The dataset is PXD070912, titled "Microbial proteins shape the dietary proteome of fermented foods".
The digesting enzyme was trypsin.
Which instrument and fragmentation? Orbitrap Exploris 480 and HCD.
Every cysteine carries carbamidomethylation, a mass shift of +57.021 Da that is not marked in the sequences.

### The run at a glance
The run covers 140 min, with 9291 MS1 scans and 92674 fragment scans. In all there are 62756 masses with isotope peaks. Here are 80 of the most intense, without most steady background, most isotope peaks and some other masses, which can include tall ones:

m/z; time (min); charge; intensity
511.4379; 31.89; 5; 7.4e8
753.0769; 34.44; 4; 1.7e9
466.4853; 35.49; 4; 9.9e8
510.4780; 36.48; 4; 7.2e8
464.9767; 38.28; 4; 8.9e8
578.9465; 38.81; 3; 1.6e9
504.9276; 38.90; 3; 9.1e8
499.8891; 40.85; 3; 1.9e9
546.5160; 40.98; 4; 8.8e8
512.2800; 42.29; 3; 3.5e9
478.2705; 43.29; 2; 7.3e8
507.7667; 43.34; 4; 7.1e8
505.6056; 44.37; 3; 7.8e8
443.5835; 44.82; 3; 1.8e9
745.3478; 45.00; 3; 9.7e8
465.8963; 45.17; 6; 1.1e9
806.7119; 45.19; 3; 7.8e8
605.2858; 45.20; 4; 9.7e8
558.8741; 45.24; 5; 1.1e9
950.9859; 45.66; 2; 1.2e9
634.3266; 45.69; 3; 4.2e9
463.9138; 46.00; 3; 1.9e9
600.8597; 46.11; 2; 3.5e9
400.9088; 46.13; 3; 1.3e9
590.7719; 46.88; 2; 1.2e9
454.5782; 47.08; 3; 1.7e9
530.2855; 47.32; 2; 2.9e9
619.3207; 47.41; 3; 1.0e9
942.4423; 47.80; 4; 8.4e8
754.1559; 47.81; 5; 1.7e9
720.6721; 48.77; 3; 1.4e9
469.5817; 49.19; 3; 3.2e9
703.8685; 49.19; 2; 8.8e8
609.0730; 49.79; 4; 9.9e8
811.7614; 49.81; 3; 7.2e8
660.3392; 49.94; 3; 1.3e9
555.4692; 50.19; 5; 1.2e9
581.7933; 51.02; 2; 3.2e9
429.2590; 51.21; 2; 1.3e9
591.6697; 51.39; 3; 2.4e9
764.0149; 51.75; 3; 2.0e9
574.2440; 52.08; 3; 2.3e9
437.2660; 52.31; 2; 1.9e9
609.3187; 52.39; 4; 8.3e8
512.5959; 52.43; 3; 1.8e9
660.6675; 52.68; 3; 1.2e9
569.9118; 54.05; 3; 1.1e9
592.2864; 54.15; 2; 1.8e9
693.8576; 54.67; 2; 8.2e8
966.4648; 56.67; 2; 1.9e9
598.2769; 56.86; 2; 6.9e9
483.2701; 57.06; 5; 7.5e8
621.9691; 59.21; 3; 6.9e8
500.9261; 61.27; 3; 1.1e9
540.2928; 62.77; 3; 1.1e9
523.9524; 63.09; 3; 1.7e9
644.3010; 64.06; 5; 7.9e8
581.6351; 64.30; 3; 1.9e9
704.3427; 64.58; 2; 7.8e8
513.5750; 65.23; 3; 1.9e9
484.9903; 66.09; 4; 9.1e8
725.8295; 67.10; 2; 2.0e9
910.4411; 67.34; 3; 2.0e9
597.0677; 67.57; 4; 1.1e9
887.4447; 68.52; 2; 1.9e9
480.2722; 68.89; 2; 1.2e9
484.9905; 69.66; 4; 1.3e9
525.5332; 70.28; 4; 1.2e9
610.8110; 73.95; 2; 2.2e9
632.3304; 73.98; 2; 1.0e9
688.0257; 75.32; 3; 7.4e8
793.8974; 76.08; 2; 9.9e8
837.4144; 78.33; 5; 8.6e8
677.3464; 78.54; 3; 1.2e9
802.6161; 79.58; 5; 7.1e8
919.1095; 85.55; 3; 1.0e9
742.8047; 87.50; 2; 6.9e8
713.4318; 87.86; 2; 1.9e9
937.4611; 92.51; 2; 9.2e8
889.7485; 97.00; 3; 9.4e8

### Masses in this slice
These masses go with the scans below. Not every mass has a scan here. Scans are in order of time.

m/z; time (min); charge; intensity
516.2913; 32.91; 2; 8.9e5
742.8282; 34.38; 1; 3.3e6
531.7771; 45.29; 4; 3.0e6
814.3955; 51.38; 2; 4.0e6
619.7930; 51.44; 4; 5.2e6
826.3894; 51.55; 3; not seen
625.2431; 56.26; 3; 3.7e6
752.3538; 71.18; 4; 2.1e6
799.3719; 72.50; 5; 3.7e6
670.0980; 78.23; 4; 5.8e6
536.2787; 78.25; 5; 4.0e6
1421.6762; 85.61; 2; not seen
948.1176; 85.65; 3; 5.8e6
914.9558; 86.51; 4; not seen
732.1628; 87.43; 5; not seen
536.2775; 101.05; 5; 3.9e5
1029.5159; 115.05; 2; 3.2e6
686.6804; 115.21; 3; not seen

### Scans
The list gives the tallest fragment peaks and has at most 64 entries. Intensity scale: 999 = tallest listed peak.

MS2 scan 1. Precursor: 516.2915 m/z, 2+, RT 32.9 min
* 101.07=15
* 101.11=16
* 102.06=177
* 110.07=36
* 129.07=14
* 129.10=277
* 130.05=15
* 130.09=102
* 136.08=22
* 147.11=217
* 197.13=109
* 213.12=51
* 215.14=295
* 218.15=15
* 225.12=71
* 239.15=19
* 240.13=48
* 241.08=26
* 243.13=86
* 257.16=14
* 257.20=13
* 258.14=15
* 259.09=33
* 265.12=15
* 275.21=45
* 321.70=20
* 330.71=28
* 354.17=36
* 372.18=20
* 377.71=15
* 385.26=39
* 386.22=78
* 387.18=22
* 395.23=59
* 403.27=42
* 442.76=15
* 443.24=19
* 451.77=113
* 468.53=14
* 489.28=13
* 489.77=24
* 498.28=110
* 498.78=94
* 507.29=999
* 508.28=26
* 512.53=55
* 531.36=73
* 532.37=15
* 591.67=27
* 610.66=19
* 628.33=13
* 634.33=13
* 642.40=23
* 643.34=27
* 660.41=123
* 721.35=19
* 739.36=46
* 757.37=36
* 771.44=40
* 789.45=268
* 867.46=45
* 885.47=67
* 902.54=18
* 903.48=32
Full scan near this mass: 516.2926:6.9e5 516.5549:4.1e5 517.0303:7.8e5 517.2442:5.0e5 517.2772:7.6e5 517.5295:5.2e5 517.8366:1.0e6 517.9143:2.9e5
Peaks accounted for: 101.07 = Imm-Q; 101.11 = Imm-K; 102.06 = a1; 129.10 = y1-H2O; 130.09 = y1-NH3; 147.11 = y1; 215.14 = a2; 225.12 = b2-H2O; 243.13 = b2; 257.16 = y2-H2O; 258.14 = y2-NH3; 321.70 = y5-H2O^2+; 330.71 = y5^2+; 354.17 = b3-H2O; 372.18 = b3; 385.26 = y3-H2O; 386.22 = y6-H2O^2+; 395.23 = y6^2+; 403.27 = y3; 442.76 = y7-H2O^2+; 443.24 = b7^2+; 451.77 = y7^2+; 507.29 = precursor-H2O^2+; 642.40 = y5-H2O; 660.41 = y5; 771.44 = y6-H2O; 789.45 = y6; 867.46 = b7-H2O; 885.47 = b7; 902.54 = y7
Likeliest peptide: ELEKEKQK, 60%

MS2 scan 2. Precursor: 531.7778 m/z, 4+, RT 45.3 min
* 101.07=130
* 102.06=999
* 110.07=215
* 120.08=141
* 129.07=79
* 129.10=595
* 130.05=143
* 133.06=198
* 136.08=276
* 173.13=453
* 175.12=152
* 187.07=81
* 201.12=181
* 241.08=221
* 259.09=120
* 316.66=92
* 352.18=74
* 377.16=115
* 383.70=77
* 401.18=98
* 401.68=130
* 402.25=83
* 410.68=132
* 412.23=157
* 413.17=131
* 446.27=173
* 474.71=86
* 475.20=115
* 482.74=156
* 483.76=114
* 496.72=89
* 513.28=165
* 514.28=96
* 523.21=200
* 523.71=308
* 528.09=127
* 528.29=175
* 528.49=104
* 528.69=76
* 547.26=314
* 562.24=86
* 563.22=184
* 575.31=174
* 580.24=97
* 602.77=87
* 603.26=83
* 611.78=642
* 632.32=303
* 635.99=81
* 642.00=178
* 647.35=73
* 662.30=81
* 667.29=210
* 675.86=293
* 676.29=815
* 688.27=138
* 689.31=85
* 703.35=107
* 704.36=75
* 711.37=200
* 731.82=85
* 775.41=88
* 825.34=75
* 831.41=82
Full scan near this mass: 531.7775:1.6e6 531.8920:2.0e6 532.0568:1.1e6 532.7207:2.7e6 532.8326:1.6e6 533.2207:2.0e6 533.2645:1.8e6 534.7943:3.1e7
Peaks accounted for: 102.06 = Imm-E; 110.07 = Imm-H; 129.10 = y1-H2O; 136.08 = Imm-Y; 173.13 = a2; 201.12 = b2; 316.66 = y6^2+; 352.18 = y7^2+; 412.23 = y4; 483.76 = b10^2+; 632.32 = y6; 642.00 = y20^3+; 647.35 = b13^2+; 675.86 = b14^2+; 703.35 = y7; 711.37 = b15^2+; 775.41 = b17^2+; 831.41 = y9
Likeliest peptide: TVEGTKAAAHVVEGAAGYAGHK, 90%

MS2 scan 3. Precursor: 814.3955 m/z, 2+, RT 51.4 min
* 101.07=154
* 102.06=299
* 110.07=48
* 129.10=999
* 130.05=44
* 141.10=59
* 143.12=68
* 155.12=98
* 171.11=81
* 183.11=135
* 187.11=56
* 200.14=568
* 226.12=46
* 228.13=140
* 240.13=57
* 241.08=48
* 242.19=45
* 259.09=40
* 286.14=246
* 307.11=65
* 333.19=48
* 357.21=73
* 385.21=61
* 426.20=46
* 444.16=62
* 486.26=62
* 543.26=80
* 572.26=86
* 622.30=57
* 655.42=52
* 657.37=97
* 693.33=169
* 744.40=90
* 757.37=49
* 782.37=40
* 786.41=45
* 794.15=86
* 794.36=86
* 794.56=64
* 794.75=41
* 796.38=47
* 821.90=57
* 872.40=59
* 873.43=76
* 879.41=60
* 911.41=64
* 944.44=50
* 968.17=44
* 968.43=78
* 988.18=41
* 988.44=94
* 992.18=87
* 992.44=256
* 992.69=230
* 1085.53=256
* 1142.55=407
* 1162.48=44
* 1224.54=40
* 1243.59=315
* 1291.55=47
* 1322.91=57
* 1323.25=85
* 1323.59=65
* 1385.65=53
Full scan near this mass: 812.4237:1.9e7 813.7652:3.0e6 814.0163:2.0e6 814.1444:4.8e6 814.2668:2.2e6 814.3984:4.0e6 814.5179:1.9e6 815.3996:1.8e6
Peaks accounted for: 101.07 = Imm-Q; 102.06 = Imm-E; 143.12 = a2; 171.11 = b2; 286.14 = b3; 333.19 = y3; 357.21 = a4; 385.21 = b4; 486.26 = b5; 543.26 = y10^2+; 622.30 = y12^2+; 657.37 = y6; 744.40 = y7; 1085.53 = y10; 1142.55 = y11; 1243.59 = y12
Likeliest peptide: AVDVTGPDESPVQGTR, 99%

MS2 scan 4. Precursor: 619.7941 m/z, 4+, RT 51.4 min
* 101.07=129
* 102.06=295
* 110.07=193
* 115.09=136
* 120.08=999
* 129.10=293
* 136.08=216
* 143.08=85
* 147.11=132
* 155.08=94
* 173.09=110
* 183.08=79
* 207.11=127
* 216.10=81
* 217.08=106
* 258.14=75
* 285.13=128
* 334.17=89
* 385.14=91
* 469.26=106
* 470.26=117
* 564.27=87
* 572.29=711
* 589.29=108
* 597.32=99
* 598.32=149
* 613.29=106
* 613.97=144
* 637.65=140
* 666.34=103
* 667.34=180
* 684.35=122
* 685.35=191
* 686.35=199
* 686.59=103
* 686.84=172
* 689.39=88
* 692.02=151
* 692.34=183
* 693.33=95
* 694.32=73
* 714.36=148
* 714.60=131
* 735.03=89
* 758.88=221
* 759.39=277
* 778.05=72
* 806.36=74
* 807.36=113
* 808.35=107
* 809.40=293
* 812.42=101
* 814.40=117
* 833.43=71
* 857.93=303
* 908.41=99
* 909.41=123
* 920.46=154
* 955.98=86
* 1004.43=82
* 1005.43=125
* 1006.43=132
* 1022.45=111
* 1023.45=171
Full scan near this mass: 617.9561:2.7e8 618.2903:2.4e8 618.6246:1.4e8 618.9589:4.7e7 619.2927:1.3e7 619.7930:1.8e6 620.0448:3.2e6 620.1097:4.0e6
Peaks accounted for: 101.07 = Imm-Q; 102.06 = a1; 129.10 = y1-H2O; 136.08 = Imm-Y; 147.11 = y1; 173.09 = a2; 183.08 = b2-H2O; 258.14 = y2-NH3; 385.14 = b4-H2O; 589.29 = y6; 613.97 = y17^3+; 637.65 = y18^3+; 812.42 = y15^2+; 920.46 = y17^2+; 955.98 = y18^2+
Likeliest peptide: EASDYASETAQKTKDYVGDAAQK, 90%

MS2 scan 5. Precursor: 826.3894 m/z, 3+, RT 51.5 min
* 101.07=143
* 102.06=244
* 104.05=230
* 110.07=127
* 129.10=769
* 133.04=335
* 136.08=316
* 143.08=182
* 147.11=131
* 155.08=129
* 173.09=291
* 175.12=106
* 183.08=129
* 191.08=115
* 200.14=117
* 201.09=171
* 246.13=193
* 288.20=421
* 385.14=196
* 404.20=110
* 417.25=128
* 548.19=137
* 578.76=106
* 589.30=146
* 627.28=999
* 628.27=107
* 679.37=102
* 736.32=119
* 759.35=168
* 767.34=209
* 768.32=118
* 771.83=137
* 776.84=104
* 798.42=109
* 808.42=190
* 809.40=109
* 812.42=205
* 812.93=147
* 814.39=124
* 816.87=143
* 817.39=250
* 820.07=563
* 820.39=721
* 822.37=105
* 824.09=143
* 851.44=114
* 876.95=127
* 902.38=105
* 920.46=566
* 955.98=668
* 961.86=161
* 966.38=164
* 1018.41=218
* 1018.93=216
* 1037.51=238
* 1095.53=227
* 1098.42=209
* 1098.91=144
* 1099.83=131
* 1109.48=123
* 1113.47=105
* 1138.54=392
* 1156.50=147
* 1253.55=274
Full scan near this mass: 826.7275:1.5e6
Peaks accounted for: 101.07 = Imm-Q; 102.06 = a1; 129.10 = y1-H2O; 136.08 = Imm-Y; 147.11 = y1; 173.09 = a2; 183.08 = b2-H2O; 201.09 = b2; 385.14 = b4-H2O; 417.25 = y4; 589.30 = y6; 812.42 = y15^2+; 820.39 = precursor-NH3^3+; 876.95 = y16^2+; 920.46 = y17^2+; 955.98 = y18^2+; 1037.51 = y19^2+; 1138.54 = y21^2+
Likeliest peptide: EASDYASETAQKTKDYVGDAAQK via the M+1 peak, 90%

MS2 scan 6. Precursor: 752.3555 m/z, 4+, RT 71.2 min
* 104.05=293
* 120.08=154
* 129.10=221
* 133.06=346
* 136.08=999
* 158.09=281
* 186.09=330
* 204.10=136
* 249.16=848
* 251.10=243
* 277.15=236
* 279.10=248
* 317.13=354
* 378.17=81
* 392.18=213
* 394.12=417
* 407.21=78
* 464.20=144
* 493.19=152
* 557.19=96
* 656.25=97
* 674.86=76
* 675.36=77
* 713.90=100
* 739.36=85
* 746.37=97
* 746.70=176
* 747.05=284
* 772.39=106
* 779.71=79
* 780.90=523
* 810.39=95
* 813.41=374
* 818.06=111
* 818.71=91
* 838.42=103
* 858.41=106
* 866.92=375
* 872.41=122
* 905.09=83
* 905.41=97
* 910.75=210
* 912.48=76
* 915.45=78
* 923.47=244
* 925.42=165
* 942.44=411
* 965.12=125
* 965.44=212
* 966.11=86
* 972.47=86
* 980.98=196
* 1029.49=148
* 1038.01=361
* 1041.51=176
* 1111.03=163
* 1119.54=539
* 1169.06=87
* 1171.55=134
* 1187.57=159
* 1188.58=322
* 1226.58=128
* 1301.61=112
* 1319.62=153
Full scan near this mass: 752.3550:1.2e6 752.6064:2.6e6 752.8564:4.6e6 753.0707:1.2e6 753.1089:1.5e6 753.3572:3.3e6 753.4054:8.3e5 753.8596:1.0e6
Peaks accounted for: 133.06 = y1; 136.08 = Imm-Y; 249.16 = a2; 251.10 = YD-CO internal; 277.15 = b2; 279.10 = YD internal; 378.17 = YDV internal; 392.18 = b3; 394.12 = DYD internal; 493.19 = DYDV internal; 557.19 = YDYD internal; 674.86 = y13^2+; 675.36 = y13^2+ 13C; 746.70 = y21^3+; 772.39 = y15-NH3^2+; 779.71 = y22^3+; 780.90 = y15^2+; 818.06 = y23^3+; 838.42 = y16^2+; 858.41 = y17-NH3^2+; 866.92 = y17^2+; 872.41 = y24^3+; 910.75 = y25^3+; 923.47 = y18^2+; 972.47 = y19-NH3^2+; 980.98 = y19^2+; 1029.49 = y20-NH3^2+; 1038.01 = y20^2+; 1111.03 = y21-NH3^2+; 1119.54 = y21^2+; 1169.06 = y22^2+; 1226.58 = y23^2+
Likeliest peptide: IYDYDVYNDLGDPDKGENHARPVLGGN, 99%

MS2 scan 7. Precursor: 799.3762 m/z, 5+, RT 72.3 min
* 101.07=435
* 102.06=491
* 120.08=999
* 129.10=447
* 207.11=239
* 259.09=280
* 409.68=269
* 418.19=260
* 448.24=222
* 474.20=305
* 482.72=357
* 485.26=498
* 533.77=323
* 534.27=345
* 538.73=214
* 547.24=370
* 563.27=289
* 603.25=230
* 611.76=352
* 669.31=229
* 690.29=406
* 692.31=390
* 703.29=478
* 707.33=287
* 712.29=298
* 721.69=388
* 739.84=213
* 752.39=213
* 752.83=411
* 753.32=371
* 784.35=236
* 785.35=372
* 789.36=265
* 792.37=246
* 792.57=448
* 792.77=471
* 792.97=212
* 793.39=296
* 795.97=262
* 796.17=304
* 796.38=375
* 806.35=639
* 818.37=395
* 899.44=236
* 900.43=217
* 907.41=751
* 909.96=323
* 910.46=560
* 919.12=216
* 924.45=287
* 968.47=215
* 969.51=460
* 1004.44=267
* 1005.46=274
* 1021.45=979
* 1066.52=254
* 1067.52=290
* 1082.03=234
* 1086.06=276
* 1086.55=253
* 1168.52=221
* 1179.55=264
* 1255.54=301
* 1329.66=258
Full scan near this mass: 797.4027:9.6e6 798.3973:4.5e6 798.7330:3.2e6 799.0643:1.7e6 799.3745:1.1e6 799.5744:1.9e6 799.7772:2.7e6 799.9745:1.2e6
Peaks accounted for: 101.07 = a1; 102.06 = Imm-E; 120.08 = Imm-F; 129.10 = y1-H2O; 259.09 = EE internal; 409.68 = b7-NH3^2+; 418.19 = b7^2+; 448.24 = y4; 474.20 = b8-NH3^2+; 482.72 = b8^2+; 538.73 = b9-NH3^2+; 547.24 = b9^2+; 563.27 = y5; 603.25 = b10-NH3^2+; 611.76 = b10^2+; 690.29 = b6-NH3; 692.31 = y6; 703.29 = b13-H2O^2+; 707.33 = b6; 712.29 = b13^2+; 752.83 = b14-H2O^2+; 753.32 = b14-NH3^2+; 795.97 = precursor-NH3^5+; 796.17 = precursor-NH3^5+ 13C; 796.38 = precursor-NH3^5+ 13C2; 806.35 = y7; 818.37 = b15^2+; 907.41 = y8; 924.45 = y26^3+; 1021.45 = y9; 1168.52 = y10; 1179.55 = y21^2+; 1255.54 = y11
Likeliest peptide: QGQHQQQEEEGGSVLSGFSKHFLAQSFNTNEDTAEK, 90%

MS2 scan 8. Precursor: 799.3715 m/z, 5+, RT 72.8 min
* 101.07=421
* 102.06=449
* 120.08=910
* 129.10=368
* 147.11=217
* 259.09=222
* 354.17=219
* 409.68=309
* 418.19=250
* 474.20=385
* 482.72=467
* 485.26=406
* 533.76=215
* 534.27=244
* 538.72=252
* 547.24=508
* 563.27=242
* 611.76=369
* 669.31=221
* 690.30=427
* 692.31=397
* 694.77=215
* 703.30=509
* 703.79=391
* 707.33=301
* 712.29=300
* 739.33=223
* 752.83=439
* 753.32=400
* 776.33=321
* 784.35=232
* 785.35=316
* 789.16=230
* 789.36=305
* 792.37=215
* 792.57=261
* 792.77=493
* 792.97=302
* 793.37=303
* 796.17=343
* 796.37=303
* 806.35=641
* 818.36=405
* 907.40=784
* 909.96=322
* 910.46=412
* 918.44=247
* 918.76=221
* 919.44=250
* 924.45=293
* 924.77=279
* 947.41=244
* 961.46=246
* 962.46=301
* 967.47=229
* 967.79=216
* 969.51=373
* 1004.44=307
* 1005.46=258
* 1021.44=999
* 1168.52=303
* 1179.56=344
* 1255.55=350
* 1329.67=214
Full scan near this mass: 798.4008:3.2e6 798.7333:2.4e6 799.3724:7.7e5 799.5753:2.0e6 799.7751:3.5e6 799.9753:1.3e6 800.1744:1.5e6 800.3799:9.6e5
Same precursor as scan 7 and at about the same time. The peaks in common include that scan's y6, y7, y8, y9, y10, y11, y21^2+ and y26^3+.
Peaks accounted for: 101.07 = a1; 102.06 = Imm-E; 120.08 = Imm-F; 129.10 = y1-H2O; 147.11 = y1; 259.09 = EE internal; 354.17 = b6^2+; 409.68 = b7-NH3^2+; 418.19 = b7^2+; 474.20 = b8-NH3^2+; 482.72 = b8^2+; 538.72 = b9-NH3^2+; 547.24 = b9^2+; 563.27 = y5; 611.76 = b10^2+; 690.30 = b6-NH3; 692.31 = y6; 703.30 = b13-H2O^2+; 703.79 = b13-NH3^2+; 707.33 = b6; 712.29 = b13^2+; 752.83 = b14-H2O^2+; 753.32 = b14-NH3^2+; 806.35 = y7; 818.36 = b15^2+; 907.40 = y8; 924.45 = y26^3+; 947.41 = b8-NH3; 967.47 = y27^3+; 1021.44 = y9; 1168.52 = y10; 1179.56 = y21^2+; 1255.55 = y11
Likeliest peptide: QGQHQQQEEEGGSVLSGFSKHFLAQSFNTNEDTAEK, 90%

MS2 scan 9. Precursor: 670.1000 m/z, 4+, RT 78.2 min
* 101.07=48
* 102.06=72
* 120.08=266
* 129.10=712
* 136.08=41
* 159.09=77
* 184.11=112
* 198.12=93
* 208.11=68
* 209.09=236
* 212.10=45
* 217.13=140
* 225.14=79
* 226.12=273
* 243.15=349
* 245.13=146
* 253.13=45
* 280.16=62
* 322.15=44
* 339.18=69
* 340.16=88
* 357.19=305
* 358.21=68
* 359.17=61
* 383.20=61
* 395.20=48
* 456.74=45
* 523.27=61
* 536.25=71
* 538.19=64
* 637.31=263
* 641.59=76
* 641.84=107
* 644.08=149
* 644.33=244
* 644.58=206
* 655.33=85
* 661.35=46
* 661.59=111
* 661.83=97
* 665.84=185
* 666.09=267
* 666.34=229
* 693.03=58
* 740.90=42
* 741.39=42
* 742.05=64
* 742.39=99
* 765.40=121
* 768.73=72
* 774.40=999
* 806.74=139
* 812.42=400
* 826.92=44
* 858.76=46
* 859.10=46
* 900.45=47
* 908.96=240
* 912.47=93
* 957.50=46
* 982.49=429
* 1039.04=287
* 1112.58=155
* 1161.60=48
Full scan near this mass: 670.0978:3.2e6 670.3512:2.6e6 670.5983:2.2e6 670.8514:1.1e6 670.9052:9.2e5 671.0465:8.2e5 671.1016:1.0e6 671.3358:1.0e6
Peaks accounted for: 101.07 = Imm-Q; 102.06 = Imm-E; 120.08 = Imm-F; 136.08 = Imm-Y; 184.11 = NP-CO internal; 212.10 = NP internal; 217.13 = PF-CO internal; 225.14 = b2-H2O; 226.12 = b2-NH3; 243.15 = b2; 245.13 = PF internal; 339.18 = b3-H2O; 340.16 = b3-NH3; 357.19 = b3; 358.21 = PFL internal; 359.17 = NPF internal; 383.20 = y6^2+; 395.20 = y3; 456.74 = y7^2+; 523.27 = y4; 637.31 = y5; 641.59 = y21^4+; 641.84 = y21^4+ 13C; 655.33 = y16^3+; 665.84 = precursor-NH3^4+; 666.09 = precursor-NH3^4+ 13C; 666.34 = precursor-NH3^4+ 13C2; 693.03 = y17^3+; 742.05 = y18^3+; 742.39 = y18^3+ 13C; 765.40 = y6; 774.40 = y19^3+; 812.42 = y20^3+; 908.96 = y15^2+; 912.47 = y7; 982.49 = y16^2+; 1039.04 = y17^2+; 1112.58 = y18^2+
Likeliest peptide: NKNPFLFGSNRFETLFKNQYGR, 99%

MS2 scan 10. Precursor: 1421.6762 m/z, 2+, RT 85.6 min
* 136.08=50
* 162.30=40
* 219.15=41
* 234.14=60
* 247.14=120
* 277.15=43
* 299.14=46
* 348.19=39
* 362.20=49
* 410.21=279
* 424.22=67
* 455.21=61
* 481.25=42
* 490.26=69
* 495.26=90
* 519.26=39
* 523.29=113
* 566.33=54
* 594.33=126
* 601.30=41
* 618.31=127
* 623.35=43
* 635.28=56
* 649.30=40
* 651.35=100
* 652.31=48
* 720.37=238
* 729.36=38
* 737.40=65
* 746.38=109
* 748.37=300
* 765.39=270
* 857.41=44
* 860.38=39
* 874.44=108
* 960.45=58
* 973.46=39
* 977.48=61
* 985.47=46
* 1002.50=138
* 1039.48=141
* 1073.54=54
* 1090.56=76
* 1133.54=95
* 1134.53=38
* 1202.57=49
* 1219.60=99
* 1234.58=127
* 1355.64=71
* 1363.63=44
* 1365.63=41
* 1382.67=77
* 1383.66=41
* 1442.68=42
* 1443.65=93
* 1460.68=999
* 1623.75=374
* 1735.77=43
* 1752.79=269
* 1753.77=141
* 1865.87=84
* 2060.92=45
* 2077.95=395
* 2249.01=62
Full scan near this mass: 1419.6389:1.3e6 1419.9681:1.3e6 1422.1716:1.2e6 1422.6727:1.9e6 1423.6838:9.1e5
Peaks accounted for: 136.08 = Imm-Y; 219.15 = a2; 234.14 = y2; 247.14 = b2; 277.15 = YL internal; 348.19 = YLA internal; 362.20 = y3; 410.21 = b3; 424.22 = FYL internal; 490.26 = y4; 495.26 = FYLA internal; 523.29 = b4; 566.33 = a5; 594.33 = b5; 601.30 = y5-NH3; 623.35 = a6; 651.35 = b6; 729.36 = y6-NH3; 737.40 = a7; 746.38 = y6; 748.37 = b7-NH3; 765.39 = b7; 857.41 = y7-NH3; 874.44 = y7; 960.45 = b9-NH3; 977.48 = b9; 985.47 = y8-NH3; 1002.50 = y8; 1039.48 = y17^2+; 1073.54 = b10-NH3; 1090.56 = b10; 1133.54 = y9; 1202.57 = b11-NH3; 1219.60 = b11; 1234.58 = y10; 1363.63 = y11; 1365.63 = b12-NH3; 1382.67 = b12; 1442.68 = y12-H2O; 1443.65 = y12-NH3; 1460.68 = y12; 1623.75 = y13; 1735.77 = y14-NH3; 1752.79 = y14; 1865.87 = y15; 2060.92 = y17-NH3; 2077.95 = y17; 2249.01 = y19
Likeliest peptide: VFYLAGNPDIEYPETMQQQQQQKS, 99%

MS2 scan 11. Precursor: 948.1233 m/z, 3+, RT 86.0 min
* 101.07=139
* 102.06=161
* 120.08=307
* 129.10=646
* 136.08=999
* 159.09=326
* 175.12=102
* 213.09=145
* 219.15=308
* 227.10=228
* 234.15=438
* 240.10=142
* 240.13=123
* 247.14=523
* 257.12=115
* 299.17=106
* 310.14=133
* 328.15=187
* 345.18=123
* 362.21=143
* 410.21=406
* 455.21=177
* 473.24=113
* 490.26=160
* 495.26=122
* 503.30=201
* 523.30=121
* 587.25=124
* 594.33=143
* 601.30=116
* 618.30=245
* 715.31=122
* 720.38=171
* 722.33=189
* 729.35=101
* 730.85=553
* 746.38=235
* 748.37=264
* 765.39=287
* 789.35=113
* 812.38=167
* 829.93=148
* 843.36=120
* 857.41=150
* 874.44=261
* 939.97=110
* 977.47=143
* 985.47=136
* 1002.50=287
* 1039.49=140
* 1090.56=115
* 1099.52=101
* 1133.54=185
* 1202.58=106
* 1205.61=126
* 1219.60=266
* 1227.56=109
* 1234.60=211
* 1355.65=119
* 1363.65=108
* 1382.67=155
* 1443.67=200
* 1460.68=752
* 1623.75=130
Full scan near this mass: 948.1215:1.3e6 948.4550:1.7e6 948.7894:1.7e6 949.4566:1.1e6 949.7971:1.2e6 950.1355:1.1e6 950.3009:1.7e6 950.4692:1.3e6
Same neutral mass as scan 10, in a different charge state and at about the same time. Shared peaks include that scan's y6, y7, y8, y9, y10, y12, y13 and y17^2+.
Peaks accounted for: 101.07 = Imm-Q; 102.06 = Imm-E; 120.08 = Imm-F; 136.08 = Imm-Y; 213.09 = PD internal; 219.15 = a2; 227.10 = PE internal; 234.15 = y2; 247.14 = b2; 257.12 = QQ internal; 310.14 = PET-H2O internal; 328.15 = PET internal; 345.18 = y3-NH3; 362.21 = y3; 410.21 = b3; 455.21 = PDIE internal; 473.24 = y4-NH3; 490.26 = y4; 495.26 = FYLA internal; 523.30 = b4; 587.25 = PETMQ internal; 594.33 = b5; 601.30 = y5-NH3; 715.31 = PETMQQ internal; 722.33 = y12-NH3^2+; 729.35 = y6-NH3; 730.85 = y12^2+; 746.38 = y6; 748.37 = b7-NH3; 765.39 = b7; 812.38 = y13^2+; 857.41 = y7-NH3; 874.44 = y7; 977.47 = b9; 985.47 = y8-NH3; 1002.50 = y8; 1039.49 = y17^2+; 1090.56 = b10; 1133.54 = y9; 1202.58 = b11-NH3; 1219.60 = b11; 1234.60 = y10; 1382.67 = b12; 1443.67 = y12-NH3; 1460.68 = y12; 1623.75 = y13
Likeliest peptide: VFYLAGNPDIEYPETMQQQQQQKS, 99%

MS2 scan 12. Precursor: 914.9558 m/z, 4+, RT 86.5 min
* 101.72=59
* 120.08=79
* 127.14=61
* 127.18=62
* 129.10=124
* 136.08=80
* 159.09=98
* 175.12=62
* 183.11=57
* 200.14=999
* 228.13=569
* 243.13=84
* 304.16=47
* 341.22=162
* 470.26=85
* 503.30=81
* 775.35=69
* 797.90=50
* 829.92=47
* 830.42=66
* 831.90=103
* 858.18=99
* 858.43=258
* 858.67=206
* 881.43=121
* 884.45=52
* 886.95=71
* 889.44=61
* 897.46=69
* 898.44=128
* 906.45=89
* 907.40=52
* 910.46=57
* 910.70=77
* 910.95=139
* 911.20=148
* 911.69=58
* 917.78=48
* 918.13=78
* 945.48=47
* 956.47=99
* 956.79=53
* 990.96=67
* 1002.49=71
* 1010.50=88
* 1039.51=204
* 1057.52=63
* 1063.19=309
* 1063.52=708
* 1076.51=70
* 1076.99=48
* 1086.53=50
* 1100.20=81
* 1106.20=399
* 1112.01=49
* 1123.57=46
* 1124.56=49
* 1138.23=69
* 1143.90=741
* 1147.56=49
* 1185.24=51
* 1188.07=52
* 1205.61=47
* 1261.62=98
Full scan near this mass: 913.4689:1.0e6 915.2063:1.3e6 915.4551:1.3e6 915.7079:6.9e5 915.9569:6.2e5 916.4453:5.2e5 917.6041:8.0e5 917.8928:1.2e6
Peaks accounted for: 120.08 = Imm-F; 136.08 = Imm-Y; 175.12 = y1; 200.14 = a2; 228.13 = b2; 243.13 = LE internal; 304.16 = y2; 341.22 = b3; 470.26 = b4; 775.35 = y13^2+; 831.90 = y14^2+; 858.18 = y29^4+; 858.43 = y29^4+ 13C; 858.67 = y29^4+ 13C2; 881.43 = y15^2+; 910.46 = precursor-H2O^4+; 910.70 = precursor-NH3^4+; 910.95 = precursor-NH3^4+ 13C; 911.20 = precursor-NH3^4+ 13C2; 917.78 = y23^3+; 945.48 = y16^2+; 1002.49 = y17^2+; 1010.50 = y25^3+; 1039.51 = y26^3+; 1063.19 = y27^3+; 1063.52 = y27^3+ 13C; 1106.20 = y28^3+; 1123.57 = y19^2+; 1143.90 = y29^3+; 1188.07 = y20^2+; 1261.62 = y21^2+
Likeliest peptide: NILEASYDTKFEEINKVLFGREEGQQQGEER, 99%

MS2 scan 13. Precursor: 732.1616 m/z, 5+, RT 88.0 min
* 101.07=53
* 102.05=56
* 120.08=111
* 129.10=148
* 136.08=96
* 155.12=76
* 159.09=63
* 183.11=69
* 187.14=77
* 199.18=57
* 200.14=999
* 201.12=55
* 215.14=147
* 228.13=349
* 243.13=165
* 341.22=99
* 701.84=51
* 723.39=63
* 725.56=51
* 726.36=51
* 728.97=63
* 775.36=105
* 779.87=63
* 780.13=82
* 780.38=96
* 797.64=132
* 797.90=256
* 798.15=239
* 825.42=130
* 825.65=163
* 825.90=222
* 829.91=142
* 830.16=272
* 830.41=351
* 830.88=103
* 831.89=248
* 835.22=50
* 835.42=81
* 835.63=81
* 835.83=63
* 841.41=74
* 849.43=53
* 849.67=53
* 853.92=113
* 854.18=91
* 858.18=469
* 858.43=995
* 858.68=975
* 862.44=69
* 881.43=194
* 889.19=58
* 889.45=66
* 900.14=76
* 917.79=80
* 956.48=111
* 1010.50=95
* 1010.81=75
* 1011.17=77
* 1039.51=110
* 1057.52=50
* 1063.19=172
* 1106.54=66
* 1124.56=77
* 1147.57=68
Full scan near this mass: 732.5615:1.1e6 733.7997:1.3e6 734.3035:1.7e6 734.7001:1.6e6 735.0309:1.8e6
Same neutral mass as scan 12, at another charge, but 2 min later. The peaks in common include scan 12's b3, y13^2+, y14^2+, y15^2+, y23^3+, y25^3+, y26^3+ and y27^3+.
Peaks accounted for: 101.07 = Imm-Q; 102.05 = Imm-E; 120.08 = Imm-F; 136.08 = Imm-Y; 200.14 = a2; 228.13 = b2; 341.22 = b3; 775.36 = y13^2+; 831.89 = y14^2+; 841.41 = y21^3+; 881.43 = y15^2+; 917.79 = y23^3+; 1010.50 = y25^3+; 1039.51 = y26^3+; 1063.19 = y27^3+; 1147.57 = b20-H2O^2+
Likeliest peptide: NILEASYDTKFEEINKVLFGREEGQQQGEER, 90%

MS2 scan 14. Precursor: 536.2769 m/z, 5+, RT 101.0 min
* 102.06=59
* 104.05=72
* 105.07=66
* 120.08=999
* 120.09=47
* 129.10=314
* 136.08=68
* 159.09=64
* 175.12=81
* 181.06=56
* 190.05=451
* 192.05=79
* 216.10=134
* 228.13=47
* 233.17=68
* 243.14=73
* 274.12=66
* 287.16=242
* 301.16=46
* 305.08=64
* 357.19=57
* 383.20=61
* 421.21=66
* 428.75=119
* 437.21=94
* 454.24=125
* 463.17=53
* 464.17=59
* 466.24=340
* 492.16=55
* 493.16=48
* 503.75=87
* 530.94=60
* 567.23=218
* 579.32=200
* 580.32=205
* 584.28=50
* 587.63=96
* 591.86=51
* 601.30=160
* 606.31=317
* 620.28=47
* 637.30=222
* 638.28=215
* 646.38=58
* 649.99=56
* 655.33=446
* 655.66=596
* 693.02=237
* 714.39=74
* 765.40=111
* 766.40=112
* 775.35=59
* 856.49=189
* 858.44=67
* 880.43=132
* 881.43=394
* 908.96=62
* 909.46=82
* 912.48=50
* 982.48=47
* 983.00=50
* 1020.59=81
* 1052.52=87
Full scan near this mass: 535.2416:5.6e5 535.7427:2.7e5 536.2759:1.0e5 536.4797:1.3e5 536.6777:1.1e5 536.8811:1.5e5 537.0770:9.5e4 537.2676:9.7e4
Same neutral mass as scan 9, at another charge, but 23 min later. The peaks in common include scan 9's y5, y6, y6^2+, y7, y15^2+, y16^2+, y16^3+ and y17^3+.
Peaks accounted for: 102.06 = Imm-E; 120.08 = Imm-F; 136.08 = Imm-Y; 175.12 = y1; 243.14 = b2; 301.16 = b5^2+; 357.19 = b3; 383.20 = y6^2+; 437.21 = b4-NH3; 454.24 = b4; 584.28 = b5-NH3; 601.30 = b5; 606.31 = y15^3+; 620.28 = y5-NH3; 637.30 = y5; 655.33 = y16^3+; 655.66 = y16^3+ 13C; 693.02 = y17^3+; 714.39 = b6; 765.40 = y6; 880.43 = y14^2+; 908.96 = y15^2+; 909.46 = y15^2+ 13C; 912.48 = y7; 982.48 = y16^2+
Likeliest peptide: NKNPFLFGSNRFETLFKNQYGR, 99%

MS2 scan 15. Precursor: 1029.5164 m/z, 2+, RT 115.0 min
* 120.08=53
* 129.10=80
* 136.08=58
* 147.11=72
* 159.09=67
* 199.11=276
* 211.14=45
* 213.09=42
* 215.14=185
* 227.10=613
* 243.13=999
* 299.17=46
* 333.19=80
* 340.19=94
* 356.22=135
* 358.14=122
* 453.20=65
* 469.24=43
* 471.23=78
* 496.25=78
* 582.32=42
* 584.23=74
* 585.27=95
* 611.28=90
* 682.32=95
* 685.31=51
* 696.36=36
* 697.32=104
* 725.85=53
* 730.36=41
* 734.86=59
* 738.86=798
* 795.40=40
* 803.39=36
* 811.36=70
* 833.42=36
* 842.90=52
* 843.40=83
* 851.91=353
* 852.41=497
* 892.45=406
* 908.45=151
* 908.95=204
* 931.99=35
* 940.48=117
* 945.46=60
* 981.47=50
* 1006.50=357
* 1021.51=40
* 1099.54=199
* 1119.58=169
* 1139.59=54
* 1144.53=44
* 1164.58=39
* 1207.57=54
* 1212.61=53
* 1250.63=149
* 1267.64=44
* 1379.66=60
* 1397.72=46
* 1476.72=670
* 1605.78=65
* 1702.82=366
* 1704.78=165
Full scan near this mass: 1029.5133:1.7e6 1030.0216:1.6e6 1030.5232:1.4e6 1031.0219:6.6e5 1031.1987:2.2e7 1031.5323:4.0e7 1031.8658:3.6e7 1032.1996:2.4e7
Peaks accounted for: 129.10 = y1-H2O; 136.08 = Imm-Y; 147.11 = y1; 159.09 = Imm-W; 199.11 = PE-CO internal; 211.14 = IP internal; 215.14 = a2; 227.10 = PE internal; 243.13 = b2; 333.19 = y2; 340.19 = EIP internal; 356.22 = b3; 358.14 = PEM internal; 453.20 = PEPE internal; 471.23 = PEMI internal; 496.25 = y3; 585.27 = PEMIN internal; 611.28 = y4; 682.32 = y5; 697.32 = PEPEMI internal; 730.36 = y12-NH3^2+; 738.86 = y12^2+; 795.40 = y6; 803.39 = y13^2+; 842.90 = y14-H2O^2+; 843.40 = y14-NH3^2+; 851.91 = y14^2+; 852.41 = y14^2+ 13C; 892.45 = y7; 908.45 = y15^2+; 908.95 = y15^2+ 13C; 1006.50 = y8; 1119.58 = y9; 1250.63 = y10; 1379.66 = y11; 1476.72 = y12; 1605.78 = y13; 1702.82 = y14
Likeliest peptide: LEIPEPEMINPLADYWK, 99%

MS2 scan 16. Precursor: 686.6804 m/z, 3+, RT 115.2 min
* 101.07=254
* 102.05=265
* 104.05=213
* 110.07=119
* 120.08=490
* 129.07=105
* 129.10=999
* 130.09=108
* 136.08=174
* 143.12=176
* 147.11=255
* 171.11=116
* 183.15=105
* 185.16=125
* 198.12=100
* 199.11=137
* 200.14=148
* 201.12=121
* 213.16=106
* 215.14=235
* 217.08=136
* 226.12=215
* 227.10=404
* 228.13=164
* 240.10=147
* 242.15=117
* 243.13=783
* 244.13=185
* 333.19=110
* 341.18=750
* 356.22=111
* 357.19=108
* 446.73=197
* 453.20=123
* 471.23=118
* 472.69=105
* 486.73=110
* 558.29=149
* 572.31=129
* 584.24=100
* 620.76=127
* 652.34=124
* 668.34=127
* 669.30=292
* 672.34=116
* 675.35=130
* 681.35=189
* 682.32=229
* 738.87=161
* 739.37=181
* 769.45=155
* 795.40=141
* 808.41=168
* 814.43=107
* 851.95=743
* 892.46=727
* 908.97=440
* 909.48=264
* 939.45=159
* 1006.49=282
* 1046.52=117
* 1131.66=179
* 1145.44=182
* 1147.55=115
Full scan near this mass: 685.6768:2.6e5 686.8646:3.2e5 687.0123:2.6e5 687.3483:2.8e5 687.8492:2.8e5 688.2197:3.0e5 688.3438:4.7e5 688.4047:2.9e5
The same neutral mass as scan 15, at another charge and at about the same time. Shared peaks include that scan's b3, y1, y2, y5, y6, y7, y8 and y12^2+.
Peaks accounted for: 102.05 = Imm-E; 104.05 = Imm-M; 129.10 = y1-H2O; 130.09 = y1-NH3; 136.08 = Imm-Y; 147.11 = y1; 215.14 = a2; 243.13 = b2; 333.19 = y2; 356.22 = b3; 446.73 = y7^2+; 453.20 = PEPE internal; 471.23 = PEMI internal; 584.24 = PEPEM internal; 682.32 = y5; 738.87 = y12^2+; 739.37 = y12^2+ 13C; 795.40 = y6; 808.41 = b7; 892.46 = y7; 939.45 = b8; 1006.49 = y8
Likeliest peptide: LEIPEPEMINPLADYWK, 99%

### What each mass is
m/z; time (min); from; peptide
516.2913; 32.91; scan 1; ELEKEKQK (uncertain)
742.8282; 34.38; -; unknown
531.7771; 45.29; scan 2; TVEGTKAAAHVVEGAAGYAGHK
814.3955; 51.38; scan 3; AVDVTGPDESPVQGTR
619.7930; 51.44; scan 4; EASDYASETAQKTKDYVGDAAQK
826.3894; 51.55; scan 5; EASDYASETAQKTKDYVGDAAQK via the M+1 peak
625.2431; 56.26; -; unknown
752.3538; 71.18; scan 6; IYDYDVYNDLGDPDKGENHARPVLGGN
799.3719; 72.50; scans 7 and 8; QGQHQQQEEEGGSVLSGFSKHFLAQSFNTNEDTAEK
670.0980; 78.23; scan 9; NKNPFLFGSNRFETLFKNQYGR
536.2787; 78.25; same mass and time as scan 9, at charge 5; NKNPFLFGSNRFETLFKNQYGR
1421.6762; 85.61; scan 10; VFYLAGNPDIEYPETMQQQQQQKS
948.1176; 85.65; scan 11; VFYLAGNPDIEYPETMQQQQQQKS
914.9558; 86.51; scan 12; NILEASYDTKFEEINKVLFGREEGQQQGEER
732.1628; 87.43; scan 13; NILEASYDTKFEEINKVLFGREEGQQQGEER
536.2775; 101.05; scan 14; NKNPFLFGSNRFETLFKNQYGR
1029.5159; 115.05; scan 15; LEIPEPEMINPLADYWK
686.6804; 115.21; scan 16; LEIPEPEMINPLADYWK